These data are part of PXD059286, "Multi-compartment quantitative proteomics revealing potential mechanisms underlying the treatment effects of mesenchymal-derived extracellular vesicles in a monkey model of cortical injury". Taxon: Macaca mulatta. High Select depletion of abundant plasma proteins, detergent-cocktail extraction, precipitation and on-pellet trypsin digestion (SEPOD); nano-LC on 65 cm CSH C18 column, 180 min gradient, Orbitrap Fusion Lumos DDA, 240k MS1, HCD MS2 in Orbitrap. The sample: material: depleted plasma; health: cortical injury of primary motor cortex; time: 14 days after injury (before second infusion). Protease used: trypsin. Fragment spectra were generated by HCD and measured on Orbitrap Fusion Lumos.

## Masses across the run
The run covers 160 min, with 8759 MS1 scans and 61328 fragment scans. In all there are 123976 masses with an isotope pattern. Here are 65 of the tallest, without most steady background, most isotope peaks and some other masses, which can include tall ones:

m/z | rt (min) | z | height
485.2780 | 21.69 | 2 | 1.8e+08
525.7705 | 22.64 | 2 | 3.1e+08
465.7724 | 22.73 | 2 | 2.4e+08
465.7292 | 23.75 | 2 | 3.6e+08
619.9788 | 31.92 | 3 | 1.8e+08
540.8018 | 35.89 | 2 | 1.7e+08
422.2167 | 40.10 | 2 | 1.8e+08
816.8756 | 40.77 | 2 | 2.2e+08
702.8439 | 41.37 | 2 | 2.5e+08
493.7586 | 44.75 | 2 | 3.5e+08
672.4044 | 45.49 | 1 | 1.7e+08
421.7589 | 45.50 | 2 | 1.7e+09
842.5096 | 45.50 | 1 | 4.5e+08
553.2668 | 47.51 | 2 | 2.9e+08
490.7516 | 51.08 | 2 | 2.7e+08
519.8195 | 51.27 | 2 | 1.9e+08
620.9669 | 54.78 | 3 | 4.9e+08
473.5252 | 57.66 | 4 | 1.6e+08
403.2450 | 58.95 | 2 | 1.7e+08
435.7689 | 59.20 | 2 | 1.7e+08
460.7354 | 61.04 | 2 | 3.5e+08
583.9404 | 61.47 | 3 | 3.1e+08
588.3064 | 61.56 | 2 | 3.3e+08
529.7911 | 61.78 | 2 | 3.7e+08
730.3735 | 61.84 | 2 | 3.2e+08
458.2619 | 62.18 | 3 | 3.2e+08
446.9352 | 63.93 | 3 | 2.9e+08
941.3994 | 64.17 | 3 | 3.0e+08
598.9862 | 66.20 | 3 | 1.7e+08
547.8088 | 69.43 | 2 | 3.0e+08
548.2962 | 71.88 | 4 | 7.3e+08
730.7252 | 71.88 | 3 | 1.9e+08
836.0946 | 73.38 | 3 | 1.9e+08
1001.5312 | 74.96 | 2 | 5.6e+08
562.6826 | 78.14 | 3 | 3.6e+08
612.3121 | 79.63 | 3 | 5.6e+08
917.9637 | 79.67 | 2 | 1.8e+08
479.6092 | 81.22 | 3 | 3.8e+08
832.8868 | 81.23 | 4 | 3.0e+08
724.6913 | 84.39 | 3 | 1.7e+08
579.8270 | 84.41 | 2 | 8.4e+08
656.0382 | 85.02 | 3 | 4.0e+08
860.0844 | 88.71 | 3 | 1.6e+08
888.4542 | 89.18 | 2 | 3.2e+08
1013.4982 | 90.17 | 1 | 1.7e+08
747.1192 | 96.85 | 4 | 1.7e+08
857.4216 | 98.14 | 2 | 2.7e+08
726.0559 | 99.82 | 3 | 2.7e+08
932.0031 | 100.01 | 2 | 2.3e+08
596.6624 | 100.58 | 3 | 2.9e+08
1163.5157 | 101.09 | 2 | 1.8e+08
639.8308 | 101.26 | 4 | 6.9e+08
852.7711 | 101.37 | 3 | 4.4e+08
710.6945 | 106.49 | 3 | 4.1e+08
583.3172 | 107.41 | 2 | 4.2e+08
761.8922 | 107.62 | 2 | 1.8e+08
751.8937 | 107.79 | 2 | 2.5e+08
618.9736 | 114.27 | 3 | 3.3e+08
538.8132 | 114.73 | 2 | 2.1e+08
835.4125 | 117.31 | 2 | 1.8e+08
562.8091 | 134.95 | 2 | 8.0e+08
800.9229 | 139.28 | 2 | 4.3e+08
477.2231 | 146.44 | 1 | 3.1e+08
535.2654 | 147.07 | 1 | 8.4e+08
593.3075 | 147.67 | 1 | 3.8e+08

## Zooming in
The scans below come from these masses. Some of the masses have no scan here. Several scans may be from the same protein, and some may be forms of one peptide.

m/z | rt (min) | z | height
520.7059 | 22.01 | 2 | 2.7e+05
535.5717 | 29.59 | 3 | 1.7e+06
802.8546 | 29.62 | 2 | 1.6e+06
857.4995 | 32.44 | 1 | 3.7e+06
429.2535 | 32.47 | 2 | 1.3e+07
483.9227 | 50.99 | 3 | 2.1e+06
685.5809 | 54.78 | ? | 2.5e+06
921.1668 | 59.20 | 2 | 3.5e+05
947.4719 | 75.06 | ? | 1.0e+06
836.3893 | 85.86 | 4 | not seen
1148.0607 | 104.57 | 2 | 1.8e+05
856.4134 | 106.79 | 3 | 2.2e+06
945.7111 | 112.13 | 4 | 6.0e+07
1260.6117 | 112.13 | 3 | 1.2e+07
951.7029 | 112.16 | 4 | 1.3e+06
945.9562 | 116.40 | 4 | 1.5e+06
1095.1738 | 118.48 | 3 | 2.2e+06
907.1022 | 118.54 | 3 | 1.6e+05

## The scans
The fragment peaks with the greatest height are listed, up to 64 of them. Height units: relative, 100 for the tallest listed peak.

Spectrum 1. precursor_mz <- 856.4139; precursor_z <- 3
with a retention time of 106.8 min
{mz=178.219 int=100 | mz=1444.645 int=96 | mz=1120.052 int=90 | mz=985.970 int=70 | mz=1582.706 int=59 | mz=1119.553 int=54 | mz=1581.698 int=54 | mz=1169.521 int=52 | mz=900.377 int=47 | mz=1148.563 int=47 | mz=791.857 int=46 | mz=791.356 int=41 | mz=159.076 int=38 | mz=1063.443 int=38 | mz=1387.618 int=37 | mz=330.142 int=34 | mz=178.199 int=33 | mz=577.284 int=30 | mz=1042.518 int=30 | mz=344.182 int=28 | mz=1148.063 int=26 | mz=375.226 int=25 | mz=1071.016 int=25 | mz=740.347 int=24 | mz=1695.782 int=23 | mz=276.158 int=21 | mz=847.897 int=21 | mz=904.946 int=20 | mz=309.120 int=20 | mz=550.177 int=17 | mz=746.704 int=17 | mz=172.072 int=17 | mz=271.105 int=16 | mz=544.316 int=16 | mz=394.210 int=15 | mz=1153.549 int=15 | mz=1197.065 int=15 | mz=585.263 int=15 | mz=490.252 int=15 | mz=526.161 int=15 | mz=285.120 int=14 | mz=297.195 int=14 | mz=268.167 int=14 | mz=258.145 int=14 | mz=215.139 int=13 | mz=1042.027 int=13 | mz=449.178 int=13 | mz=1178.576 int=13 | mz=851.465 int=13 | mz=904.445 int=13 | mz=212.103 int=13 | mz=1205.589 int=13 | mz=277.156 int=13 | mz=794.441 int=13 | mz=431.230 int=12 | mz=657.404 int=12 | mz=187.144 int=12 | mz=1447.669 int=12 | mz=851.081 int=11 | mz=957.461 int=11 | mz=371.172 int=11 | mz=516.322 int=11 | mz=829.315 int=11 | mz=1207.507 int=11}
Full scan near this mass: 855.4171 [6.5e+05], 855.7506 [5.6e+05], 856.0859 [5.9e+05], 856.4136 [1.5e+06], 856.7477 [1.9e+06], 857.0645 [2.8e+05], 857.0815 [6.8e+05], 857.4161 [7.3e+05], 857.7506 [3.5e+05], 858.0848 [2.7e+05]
Call: SANGPGLYLIHGPNLYC(cam)YSDVEK
Est. probability: 0.99
Interpreted peaks: 276.158 is y2 | 375.226 is y3 | 490.252 is y4 | 577.284 is y5 | 740.347 is y6 | 900.377 is y7 | 1063.443 is y8 | 1387.618 is y11 | 1444.645 is y12 | 1581.698 is y13 | 791.356 is y13++ | 847.897 is y14++ | 904.445 is y15++ | 985.970 is y16++ | 1042.518 is y17++ | 1071.016 is y18++ | 1119.553 is y19++ | 1148.063 is y20++ | 159.076 is b2 | 330.142 is b4 | 258.145 is y2-H2O | 172.072 is int NG | 212.103 is int PN | 268.167 is int PGL | 277.156 is int LY | 431.230 is int PGLY | 526.161 is int C(cam)YSD | 544.316 is int PGLYL | 791.857 is y13++ M+1 | 904.946 is y15++ M+1 | 1120.052 is y19++ M+1 | 1148.563 is y20++ M+1 | 1582.706 is y13 M+1

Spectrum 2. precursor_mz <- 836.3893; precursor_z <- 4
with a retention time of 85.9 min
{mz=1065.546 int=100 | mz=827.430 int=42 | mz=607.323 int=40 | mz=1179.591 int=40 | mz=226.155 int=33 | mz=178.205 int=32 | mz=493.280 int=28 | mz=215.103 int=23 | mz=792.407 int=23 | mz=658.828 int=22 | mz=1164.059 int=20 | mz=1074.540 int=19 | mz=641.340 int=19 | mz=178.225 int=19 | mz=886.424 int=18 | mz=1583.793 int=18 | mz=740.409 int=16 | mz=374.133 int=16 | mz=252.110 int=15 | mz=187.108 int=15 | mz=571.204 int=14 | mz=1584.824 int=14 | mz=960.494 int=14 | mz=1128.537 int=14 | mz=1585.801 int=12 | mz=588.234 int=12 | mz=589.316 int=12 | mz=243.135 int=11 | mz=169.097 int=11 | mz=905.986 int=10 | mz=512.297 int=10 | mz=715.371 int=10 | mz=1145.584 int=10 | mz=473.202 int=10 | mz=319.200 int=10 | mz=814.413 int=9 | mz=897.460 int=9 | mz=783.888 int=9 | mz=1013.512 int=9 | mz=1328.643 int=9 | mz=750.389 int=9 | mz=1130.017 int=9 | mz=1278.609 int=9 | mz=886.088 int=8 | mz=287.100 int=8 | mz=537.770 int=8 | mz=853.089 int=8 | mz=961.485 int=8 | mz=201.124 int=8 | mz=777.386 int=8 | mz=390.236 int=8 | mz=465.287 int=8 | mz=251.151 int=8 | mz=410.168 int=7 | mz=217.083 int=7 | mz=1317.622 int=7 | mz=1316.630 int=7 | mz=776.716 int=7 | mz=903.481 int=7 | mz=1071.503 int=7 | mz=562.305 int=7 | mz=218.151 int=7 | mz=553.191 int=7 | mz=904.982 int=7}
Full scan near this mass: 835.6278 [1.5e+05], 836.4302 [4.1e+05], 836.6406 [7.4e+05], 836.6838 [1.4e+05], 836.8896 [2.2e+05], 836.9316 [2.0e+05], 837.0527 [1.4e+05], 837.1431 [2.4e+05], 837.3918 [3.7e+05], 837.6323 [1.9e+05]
Call: none found

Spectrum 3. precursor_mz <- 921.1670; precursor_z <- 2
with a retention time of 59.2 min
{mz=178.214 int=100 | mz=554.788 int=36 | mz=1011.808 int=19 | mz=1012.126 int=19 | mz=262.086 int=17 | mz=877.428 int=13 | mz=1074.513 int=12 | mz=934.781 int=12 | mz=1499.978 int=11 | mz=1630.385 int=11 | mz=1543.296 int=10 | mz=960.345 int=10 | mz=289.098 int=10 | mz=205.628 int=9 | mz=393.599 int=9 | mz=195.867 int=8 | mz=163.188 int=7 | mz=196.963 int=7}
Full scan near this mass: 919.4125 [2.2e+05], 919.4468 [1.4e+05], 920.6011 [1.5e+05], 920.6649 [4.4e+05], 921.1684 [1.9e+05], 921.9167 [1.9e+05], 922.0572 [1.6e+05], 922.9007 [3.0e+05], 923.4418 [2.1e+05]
Call: unknown

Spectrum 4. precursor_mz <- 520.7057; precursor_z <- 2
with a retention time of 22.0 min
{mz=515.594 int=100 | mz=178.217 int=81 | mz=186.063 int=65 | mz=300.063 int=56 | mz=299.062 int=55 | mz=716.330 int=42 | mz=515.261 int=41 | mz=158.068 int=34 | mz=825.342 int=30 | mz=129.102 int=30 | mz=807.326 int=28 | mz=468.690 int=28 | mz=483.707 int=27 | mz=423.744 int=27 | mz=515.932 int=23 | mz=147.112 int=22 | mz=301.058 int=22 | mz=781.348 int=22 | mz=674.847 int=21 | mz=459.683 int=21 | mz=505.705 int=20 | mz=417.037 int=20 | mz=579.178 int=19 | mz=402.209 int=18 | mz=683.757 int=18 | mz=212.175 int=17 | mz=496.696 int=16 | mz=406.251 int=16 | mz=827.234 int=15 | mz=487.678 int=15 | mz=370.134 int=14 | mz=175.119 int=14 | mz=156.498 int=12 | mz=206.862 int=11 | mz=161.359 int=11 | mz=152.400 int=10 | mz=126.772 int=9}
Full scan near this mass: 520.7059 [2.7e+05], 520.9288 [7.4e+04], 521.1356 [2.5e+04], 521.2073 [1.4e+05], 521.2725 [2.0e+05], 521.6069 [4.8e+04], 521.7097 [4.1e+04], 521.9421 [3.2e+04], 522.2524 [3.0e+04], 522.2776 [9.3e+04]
Call: none found

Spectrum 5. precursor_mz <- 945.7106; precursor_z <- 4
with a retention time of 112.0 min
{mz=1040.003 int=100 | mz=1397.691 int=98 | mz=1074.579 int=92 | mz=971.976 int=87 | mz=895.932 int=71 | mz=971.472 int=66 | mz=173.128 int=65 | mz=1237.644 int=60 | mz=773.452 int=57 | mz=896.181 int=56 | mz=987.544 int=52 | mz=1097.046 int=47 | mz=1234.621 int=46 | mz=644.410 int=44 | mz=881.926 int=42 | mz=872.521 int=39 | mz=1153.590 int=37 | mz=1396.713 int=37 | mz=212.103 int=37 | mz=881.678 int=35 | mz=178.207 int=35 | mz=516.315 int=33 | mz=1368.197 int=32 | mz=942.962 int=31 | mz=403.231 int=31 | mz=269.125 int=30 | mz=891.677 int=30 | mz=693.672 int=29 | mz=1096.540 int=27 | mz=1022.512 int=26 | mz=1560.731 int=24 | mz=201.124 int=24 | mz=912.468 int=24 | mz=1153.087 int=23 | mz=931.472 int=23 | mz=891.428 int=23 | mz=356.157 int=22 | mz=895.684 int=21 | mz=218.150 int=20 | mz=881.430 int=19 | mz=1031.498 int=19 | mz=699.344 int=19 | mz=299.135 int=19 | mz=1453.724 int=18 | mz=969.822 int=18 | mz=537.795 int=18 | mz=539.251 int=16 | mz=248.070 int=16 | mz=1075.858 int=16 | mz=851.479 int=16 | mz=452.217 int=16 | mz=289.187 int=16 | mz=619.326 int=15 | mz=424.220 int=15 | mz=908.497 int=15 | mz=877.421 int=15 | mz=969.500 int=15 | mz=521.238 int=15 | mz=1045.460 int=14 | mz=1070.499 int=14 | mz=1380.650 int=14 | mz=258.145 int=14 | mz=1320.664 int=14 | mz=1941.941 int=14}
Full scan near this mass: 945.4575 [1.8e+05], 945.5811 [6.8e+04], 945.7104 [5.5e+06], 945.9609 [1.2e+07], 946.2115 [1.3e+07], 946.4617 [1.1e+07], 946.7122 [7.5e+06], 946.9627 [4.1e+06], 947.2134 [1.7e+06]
Call: SLGPNSC(cam)SANGPGLYLIHGPNLYC(cam)YSDVEKLNAAK
Est. probability: 0.99
Interpreted peaks: 218.150 is y2 | 289.187 is y3 | 403.231 is y4 | 516.315 is y5 | 644.410 is y6 | 773.452 is y7 | 872.521 is y8 | 987.544 is y9 | 1074.579 is y10 | 537.795 is y10++ | 1237.644 is y11 | 619.326 is y11++ | 699.344 is y12++ | 1560.731 is y13 | 942.962 is y16++ | 1941.941 is y17 | 971.472 is y17++ | 1040.003 is y18++ | 693.672 is y18+++ | 1096.540 is y19++ | 1153.087 is y20++ | 1234.621 is y21++ | 1368.197 is y24++ | 912.468 is y24+++ | 1396.713 is y25++ | 931.472 is y25+++ | 1453.724 is y26++ | 881.430 is y32++++ | 895.684 is y33++++ | 201.124 is b2 | 258.145 is b3 | 1380.650 is y12-NH3 | 1031.498 is y18-NH3++ | 452.217 is b5-NH3 | 539.251 is b6-NH3 | 173.128 is a2 | 212.103 is int PN | 248.070 is int SC(cam) | 269.125 is int GPN | 299.135 is int PNS | 356.157 is int GPNS | 881.678 is y32++++ M+1 | 881.926 is y32++++ M+2 | 895.932 is y33++++ M+1 | 896.181 is y33++++ M+2 | 971.976 is y17++ M+1 | 1097.046 is y19++ M+1 | 1153.590 is y20++ M+1

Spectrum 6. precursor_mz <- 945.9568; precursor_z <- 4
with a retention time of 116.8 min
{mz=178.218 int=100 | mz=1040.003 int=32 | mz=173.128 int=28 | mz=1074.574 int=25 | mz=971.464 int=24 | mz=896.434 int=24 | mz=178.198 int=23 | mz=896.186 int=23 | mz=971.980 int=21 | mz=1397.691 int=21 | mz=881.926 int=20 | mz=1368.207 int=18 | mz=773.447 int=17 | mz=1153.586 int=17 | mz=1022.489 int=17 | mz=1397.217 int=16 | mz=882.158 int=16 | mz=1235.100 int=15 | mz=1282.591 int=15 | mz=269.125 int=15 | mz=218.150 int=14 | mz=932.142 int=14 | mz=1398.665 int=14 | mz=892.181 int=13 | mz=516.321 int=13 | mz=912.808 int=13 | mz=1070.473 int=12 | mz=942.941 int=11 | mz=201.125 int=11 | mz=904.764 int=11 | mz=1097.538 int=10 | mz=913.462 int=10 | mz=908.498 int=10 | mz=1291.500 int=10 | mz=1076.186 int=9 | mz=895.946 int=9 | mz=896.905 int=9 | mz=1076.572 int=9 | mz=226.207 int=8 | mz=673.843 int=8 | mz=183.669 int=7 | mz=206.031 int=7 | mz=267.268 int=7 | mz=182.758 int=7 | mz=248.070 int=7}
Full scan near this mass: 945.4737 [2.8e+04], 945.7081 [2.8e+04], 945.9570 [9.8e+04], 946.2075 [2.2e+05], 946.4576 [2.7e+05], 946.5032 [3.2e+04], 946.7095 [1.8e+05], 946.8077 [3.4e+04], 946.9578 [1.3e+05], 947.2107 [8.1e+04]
Call: SLGPNSC(cam)SAN(deam)GPGLYLIHGPNLYC(cam)YSDVEKLNAAK
Est. probability: 0.50
Close rivals: SLGPNSC(cam)SANGPGLYLIHGPN(deam)LYC(cam)YSDVEKLNAAK [0.20]; SLGPN(deam)SC(cam)SANGPGLYLIHGPNLYC(cam)YSDVEKLNAAK [0.10]; something else [0.20]
Too few site-determining ions to place the modification firmly.
Interpreted peaks for the first candidate: 218.150 is y2 | 516.321 is y5 | 773.447 is y7 | 1074.574 is y10 | 1397.691 is y12 | 971.464 is y17++ | 1040.003 is y18++ | 1368.207 is y24++ | 1022.489 is y28+++ | 201.125 is b2 | 173.128 is a2 | 269.125 is int GPN

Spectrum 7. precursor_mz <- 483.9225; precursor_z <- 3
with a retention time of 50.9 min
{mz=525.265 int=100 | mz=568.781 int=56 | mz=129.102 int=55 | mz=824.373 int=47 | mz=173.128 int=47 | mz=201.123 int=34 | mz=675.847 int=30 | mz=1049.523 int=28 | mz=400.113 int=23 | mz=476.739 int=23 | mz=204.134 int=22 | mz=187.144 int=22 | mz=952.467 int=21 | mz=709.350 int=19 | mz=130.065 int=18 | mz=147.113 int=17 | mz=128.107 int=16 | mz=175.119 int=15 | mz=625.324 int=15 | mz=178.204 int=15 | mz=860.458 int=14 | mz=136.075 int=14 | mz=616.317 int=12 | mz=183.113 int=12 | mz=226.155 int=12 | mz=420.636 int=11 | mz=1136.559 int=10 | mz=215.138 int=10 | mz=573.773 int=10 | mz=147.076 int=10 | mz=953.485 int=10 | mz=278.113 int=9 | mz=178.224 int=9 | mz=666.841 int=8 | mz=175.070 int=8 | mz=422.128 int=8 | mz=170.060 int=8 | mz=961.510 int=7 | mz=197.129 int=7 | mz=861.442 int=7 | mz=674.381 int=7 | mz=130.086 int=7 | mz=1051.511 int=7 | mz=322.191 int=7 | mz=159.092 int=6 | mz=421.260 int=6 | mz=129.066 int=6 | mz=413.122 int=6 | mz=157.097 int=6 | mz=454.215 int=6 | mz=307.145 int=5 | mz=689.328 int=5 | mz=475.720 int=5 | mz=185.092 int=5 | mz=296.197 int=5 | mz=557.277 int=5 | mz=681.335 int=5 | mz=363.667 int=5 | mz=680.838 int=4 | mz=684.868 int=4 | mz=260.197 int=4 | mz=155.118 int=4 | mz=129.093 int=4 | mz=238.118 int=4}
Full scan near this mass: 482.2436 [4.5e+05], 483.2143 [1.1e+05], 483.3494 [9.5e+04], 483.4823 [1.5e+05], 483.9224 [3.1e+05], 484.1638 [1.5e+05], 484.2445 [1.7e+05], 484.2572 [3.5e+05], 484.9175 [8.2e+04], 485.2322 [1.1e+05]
Call: VTVTGFRPGGAMEK
Est. probability: 0.90
Interpreted peaks: 147.113 is y1 | 689.328 is y7 | 1049.523 is y10 | 525.265 is y10++ | 625.324 is y12++ | 675.847 is y13++ | 201.123 is b2 | 129.102 is y1-H2O | 130.086 is y1-NH3 | 616.317 is y12-H2O++ | 666.841 is y13-H2O++ | 183.113 is b2-H2O | 173.128 is a2

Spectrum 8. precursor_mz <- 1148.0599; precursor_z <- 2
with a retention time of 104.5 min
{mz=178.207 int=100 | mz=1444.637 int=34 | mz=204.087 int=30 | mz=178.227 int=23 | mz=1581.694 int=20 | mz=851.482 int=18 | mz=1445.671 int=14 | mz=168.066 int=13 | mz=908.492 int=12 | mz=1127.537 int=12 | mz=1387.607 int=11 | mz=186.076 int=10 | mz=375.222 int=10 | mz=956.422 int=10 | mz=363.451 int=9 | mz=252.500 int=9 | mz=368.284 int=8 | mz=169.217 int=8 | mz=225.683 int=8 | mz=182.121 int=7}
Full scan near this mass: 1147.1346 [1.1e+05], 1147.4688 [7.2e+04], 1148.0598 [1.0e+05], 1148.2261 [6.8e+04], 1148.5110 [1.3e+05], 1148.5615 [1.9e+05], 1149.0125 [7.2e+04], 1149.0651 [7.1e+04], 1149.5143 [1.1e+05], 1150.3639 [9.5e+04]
Compared with scan 1, the neutral mass is about 272.11 Da lighter. Shared peaks include scan 1's y3, y11, y12 and y13.
Call: GPGLYLIHGPNLYC(cam)YSDVEK
Est. probability: 0.60
Close rivals: something else [0.40]
Interpreted peaks: 375.222 is y3 | 1387.607 is y11 | 1444.637 is y12 | 1581.694 is y13 | 851.482 is b8 | 908.492 is b9

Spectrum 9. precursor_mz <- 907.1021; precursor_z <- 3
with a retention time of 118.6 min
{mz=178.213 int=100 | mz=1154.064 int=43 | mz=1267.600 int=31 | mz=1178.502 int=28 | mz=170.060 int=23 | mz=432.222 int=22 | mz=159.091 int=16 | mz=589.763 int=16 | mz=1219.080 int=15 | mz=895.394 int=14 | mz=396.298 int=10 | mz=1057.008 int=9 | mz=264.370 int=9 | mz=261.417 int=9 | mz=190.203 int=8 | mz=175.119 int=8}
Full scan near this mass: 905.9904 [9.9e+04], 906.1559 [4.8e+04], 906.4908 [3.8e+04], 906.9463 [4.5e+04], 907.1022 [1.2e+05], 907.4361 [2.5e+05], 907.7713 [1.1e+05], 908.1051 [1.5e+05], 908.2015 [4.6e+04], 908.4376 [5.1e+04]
Call: WPEPVFGRLASPGFPGEYANDQER
Est. probability: 0.60
Close rivals: something else [0.40]
Interpreted peaks: 175.119 is y1 | 432.222 is y3 | 895.394 is y7 | 1178.502 is y10 | 589.763 is y10++ | 1154.064 is y21++ | 159.091 is imm(W)

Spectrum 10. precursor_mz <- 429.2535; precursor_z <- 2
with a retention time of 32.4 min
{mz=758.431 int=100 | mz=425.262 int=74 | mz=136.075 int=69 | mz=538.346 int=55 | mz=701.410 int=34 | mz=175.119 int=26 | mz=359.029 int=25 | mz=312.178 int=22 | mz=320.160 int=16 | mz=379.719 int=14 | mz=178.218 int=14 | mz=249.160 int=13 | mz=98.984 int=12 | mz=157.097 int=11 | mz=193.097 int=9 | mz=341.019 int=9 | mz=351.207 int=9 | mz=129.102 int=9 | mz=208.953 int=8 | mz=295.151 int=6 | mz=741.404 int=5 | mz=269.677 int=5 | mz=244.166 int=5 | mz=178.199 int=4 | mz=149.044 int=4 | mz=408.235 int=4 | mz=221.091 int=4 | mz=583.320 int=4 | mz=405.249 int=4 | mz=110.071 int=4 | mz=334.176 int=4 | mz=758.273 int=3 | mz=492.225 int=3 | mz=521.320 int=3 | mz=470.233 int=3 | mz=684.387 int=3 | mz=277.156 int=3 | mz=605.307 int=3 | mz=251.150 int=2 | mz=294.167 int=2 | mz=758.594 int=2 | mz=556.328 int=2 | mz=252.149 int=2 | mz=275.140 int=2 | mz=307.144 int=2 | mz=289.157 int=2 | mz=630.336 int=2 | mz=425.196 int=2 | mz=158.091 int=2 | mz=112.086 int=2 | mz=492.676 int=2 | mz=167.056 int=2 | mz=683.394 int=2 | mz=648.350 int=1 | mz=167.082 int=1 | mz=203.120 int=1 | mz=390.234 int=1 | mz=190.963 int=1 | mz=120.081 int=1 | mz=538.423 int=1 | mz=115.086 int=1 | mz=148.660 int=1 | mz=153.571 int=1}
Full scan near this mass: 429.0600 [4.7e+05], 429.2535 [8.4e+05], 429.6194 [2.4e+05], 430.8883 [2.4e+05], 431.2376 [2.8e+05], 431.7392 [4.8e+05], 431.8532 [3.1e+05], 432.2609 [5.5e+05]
Call: VGYILHR
Est. probability: 0.99
Interpreted peaks: 175.119 is y1 | 312.178 is y2 | 425.262 is y3 | 538.346 is y4 | 269.677 is y4++ | 701.410 is y5 | 351.207 is y5++ | 758.431 is y6 | 379.719 is y6++ | 157.097 is b2 | 320.160 is b3 | 683.394 is b6 | 158.091 is y1-NH3 | 294.167 is y2-H2O | 295.151 is y2-NH3 | 408.235 is y3-NH3 | 521.320 is y4-NH3 | 684.387 is y5-NH3 | 741.404 is y6-NH3 | 129.102 is a2 | 193.097 is int GY-CO | 221.091 is int GY | 249.160 is int YI-CO | 251.150 is int LH | 277.156 is int YI | 334.176 is int GYI | 110.071 is imm(H) | 112.086 is imm(R-NH3) | 136.075 is imm(Y)

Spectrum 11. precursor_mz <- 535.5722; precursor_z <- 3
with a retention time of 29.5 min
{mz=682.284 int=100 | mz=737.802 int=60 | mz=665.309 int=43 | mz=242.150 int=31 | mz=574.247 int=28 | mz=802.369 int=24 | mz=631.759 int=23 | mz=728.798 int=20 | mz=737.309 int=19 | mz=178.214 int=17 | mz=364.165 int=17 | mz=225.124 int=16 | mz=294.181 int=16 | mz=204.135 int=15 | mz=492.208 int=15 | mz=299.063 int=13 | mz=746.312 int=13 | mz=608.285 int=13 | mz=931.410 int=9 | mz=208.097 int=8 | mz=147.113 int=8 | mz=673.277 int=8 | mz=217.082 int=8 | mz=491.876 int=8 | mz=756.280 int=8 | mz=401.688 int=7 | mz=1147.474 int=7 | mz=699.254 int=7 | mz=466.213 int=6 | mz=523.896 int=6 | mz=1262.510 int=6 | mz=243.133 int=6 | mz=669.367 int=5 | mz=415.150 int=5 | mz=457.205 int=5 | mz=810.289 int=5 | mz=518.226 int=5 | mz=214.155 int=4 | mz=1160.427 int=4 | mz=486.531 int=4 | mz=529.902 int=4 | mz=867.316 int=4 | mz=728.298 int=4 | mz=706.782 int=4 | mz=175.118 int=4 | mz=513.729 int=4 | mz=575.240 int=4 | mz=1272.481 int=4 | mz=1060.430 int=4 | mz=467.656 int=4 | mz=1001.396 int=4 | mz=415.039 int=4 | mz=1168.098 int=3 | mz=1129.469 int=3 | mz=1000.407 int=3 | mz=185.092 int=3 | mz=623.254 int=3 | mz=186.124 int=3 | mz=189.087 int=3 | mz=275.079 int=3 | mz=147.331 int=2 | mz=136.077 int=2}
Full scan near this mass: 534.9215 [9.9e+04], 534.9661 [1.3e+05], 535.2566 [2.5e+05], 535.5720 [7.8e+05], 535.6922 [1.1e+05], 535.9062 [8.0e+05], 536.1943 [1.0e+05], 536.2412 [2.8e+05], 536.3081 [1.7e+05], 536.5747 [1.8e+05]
Call: IQTDSEEHGPFC(cam)GK
Est. probability: 0.99
Interpreted peaks: 147.113 is y1 | 204.135 is y2 | 364.165 is y3 | 608.285 is y5 | 665.309 is y6 | 802.369 is y7 | 401.688 is y7++ | 931.410 is y8 | 466.213 is y8++ | 1147.474 is y10 | 574.247 is y10++ | 1262.510 is y11 | 631.759 is y11++ | 682.284 is y12++ | 746.312 is y13++ | 242.150 is b2 | 186.124 is y2-H2O | 457.205 is y8-H2O++ | 1129.469 is y10-H2O | 673.277 is y12-H2O++ | 737.309 is y13-H2O++ | 737.802 is y13-NH3++ | 225.124 is b2-NH3 | 214.155 is a2 | 529.902 is prec-NH3+++ | 189.087 is int TD-CO | 217.082 is int TD

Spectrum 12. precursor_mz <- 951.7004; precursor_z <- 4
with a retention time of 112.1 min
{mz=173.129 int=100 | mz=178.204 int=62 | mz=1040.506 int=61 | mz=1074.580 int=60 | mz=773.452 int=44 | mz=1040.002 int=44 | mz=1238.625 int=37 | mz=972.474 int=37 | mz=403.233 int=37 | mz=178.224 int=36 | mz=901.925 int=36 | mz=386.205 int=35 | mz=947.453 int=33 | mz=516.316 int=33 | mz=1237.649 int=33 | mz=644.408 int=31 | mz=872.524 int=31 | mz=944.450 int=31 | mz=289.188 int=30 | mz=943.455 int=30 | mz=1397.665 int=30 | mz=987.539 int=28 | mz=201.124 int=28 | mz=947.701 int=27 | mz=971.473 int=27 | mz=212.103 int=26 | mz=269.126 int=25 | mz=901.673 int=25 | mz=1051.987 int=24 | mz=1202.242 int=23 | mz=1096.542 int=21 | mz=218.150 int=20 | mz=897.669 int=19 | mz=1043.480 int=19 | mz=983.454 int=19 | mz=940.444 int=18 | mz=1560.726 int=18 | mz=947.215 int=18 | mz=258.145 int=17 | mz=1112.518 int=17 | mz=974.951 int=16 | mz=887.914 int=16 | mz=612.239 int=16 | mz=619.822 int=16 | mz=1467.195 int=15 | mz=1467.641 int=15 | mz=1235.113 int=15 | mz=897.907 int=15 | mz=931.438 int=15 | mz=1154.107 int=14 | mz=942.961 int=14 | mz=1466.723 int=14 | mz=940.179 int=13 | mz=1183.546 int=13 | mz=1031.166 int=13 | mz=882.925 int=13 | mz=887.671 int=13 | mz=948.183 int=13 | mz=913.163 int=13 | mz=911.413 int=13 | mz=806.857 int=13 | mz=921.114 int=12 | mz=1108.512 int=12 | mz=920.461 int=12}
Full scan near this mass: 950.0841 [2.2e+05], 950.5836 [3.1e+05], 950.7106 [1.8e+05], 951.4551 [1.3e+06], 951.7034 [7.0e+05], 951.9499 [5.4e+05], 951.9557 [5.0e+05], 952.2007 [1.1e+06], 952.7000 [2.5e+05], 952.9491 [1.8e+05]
Call: unknown

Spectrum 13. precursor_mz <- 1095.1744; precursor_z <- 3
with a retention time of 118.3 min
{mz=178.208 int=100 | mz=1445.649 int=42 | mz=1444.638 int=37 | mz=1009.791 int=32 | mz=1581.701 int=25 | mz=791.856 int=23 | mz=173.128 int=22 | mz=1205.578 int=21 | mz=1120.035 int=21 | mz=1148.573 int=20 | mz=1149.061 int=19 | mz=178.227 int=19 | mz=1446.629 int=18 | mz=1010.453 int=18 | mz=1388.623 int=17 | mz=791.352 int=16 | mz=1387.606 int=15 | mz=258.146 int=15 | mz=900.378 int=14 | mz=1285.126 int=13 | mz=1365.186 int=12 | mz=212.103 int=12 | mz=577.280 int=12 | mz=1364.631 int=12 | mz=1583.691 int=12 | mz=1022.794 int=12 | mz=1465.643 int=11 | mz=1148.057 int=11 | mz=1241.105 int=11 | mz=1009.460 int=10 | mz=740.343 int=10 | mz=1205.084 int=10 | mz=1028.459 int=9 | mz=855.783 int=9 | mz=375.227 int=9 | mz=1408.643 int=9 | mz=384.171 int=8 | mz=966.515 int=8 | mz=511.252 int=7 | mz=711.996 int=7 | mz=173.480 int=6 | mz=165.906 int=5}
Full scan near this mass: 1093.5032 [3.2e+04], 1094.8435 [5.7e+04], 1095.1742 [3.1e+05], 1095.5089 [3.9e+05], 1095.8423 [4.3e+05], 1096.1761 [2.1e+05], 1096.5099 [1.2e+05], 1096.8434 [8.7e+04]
Against scan 1, the neutral mass is about 716.28 Da heavier. Shared peaks include scan 1's y5, y6, y7, y11, y12, y13, y13++ and y20++.
Call: SLGPNSC(cam)SAN(deam)GPGLYLIHGPNLYC(cam)YSDVEK
Est. probability: 0.80
Close rivals: something else [0.20]
Interpreted peaks: 375.227 is y3 | 577.280 is y5 | 740.343 is y6 | 900.378 is y7 | 1387.606 is y11 | 1444.638 is y12 | 1581.701 is y13 | 791.352 is y13++ | 1148.057 is y20++ | 1205.578 is y21++ | 1241.105 is y22++ | 1364.631 is y24++ | 1009.460 is y27+++ | 258.146 is b3 | 1388.623 is b26-H2O++ | 1446.629 is b27-NH3++ | 173.128 is a2 | 212.103 is int GPG | 791.856 is y13++ M+1 | 1009.791 is y27+++ M+1 | 1445.649 is y12 M+1

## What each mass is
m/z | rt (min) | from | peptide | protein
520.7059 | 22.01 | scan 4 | unknown | -
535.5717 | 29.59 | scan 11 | IQTDSEEHGPFC(cam)GK | MASP2
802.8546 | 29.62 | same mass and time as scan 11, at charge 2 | IQTDSEEHGPFC(cam)GK | MASP2
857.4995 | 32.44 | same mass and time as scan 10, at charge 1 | VGYILHR | MASP2
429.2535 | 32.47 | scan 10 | VGYILHR | MASP2
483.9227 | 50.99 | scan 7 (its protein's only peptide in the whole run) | VTVTGFRPGGAMEK | PDZ domain-containing protein 2 (G7MV17) (rests on one peptide)
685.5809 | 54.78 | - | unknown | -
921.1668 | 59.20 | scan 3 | unknown | -
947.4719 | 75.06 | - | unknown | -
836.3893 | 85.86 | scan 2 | unknown | -
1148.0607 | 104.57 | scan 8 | GPGLYLIHGPNLYC(cam)YSDVEK (uncertain) | Hemopexin (G7NE15), if the peptide is right
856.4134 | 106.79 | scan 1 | SANGPGLYLIHGPNLYC(cam)YSDVEK | Hemopexin (G7NE15)
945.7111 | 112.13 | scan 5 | SLGPNSC(cam)SANGPGLYLIHGPNLYC(cam)YSDVEKLNAAK | Hemopexin (G7NE15)
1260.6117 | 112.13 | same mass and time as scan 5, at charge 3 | SLGPNSC(cam)SANGPGLYLIHGPNLYC(cam)YSDVEKLNAAK | Hemopexin (G7NE15)
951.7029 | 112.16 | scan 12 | unknown | -
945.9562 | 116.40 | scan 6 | SLGPNSC(cam)SAN(deam)GPGLYLIHGPNLYC(cam)YSDVEKLNAAK (only a guess) | Hemopexin (G7NE15), if the peptide is right
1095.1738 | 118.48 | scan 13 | SLGPNSC(cam)SAN(deam)GPGLYLIHGPNLYC(cam)YSDVEK (uncertain) | Hemopexin (G7NE15), if the peptide is right
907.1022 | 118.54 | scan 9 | WPEPVFGRLASPGFPGEYANDQER (uncertain) | MASP2, if the peptide is right

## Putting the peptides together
- Scans 1 and 5: 2 peptides of Hemopexin (EGK_06541, G7NE15). These scans cover residues 412-446 of its 462 residues. Scans 6, 8 and 13 may belong here too.
- Scans 10 and 11: 2 peptides of Mannan-binding lectin serine protease 2 (MASP2, F6SW75). These scans cover residues 169-175 and 248-261 of its 686 residues. Scan 9 may belong here too.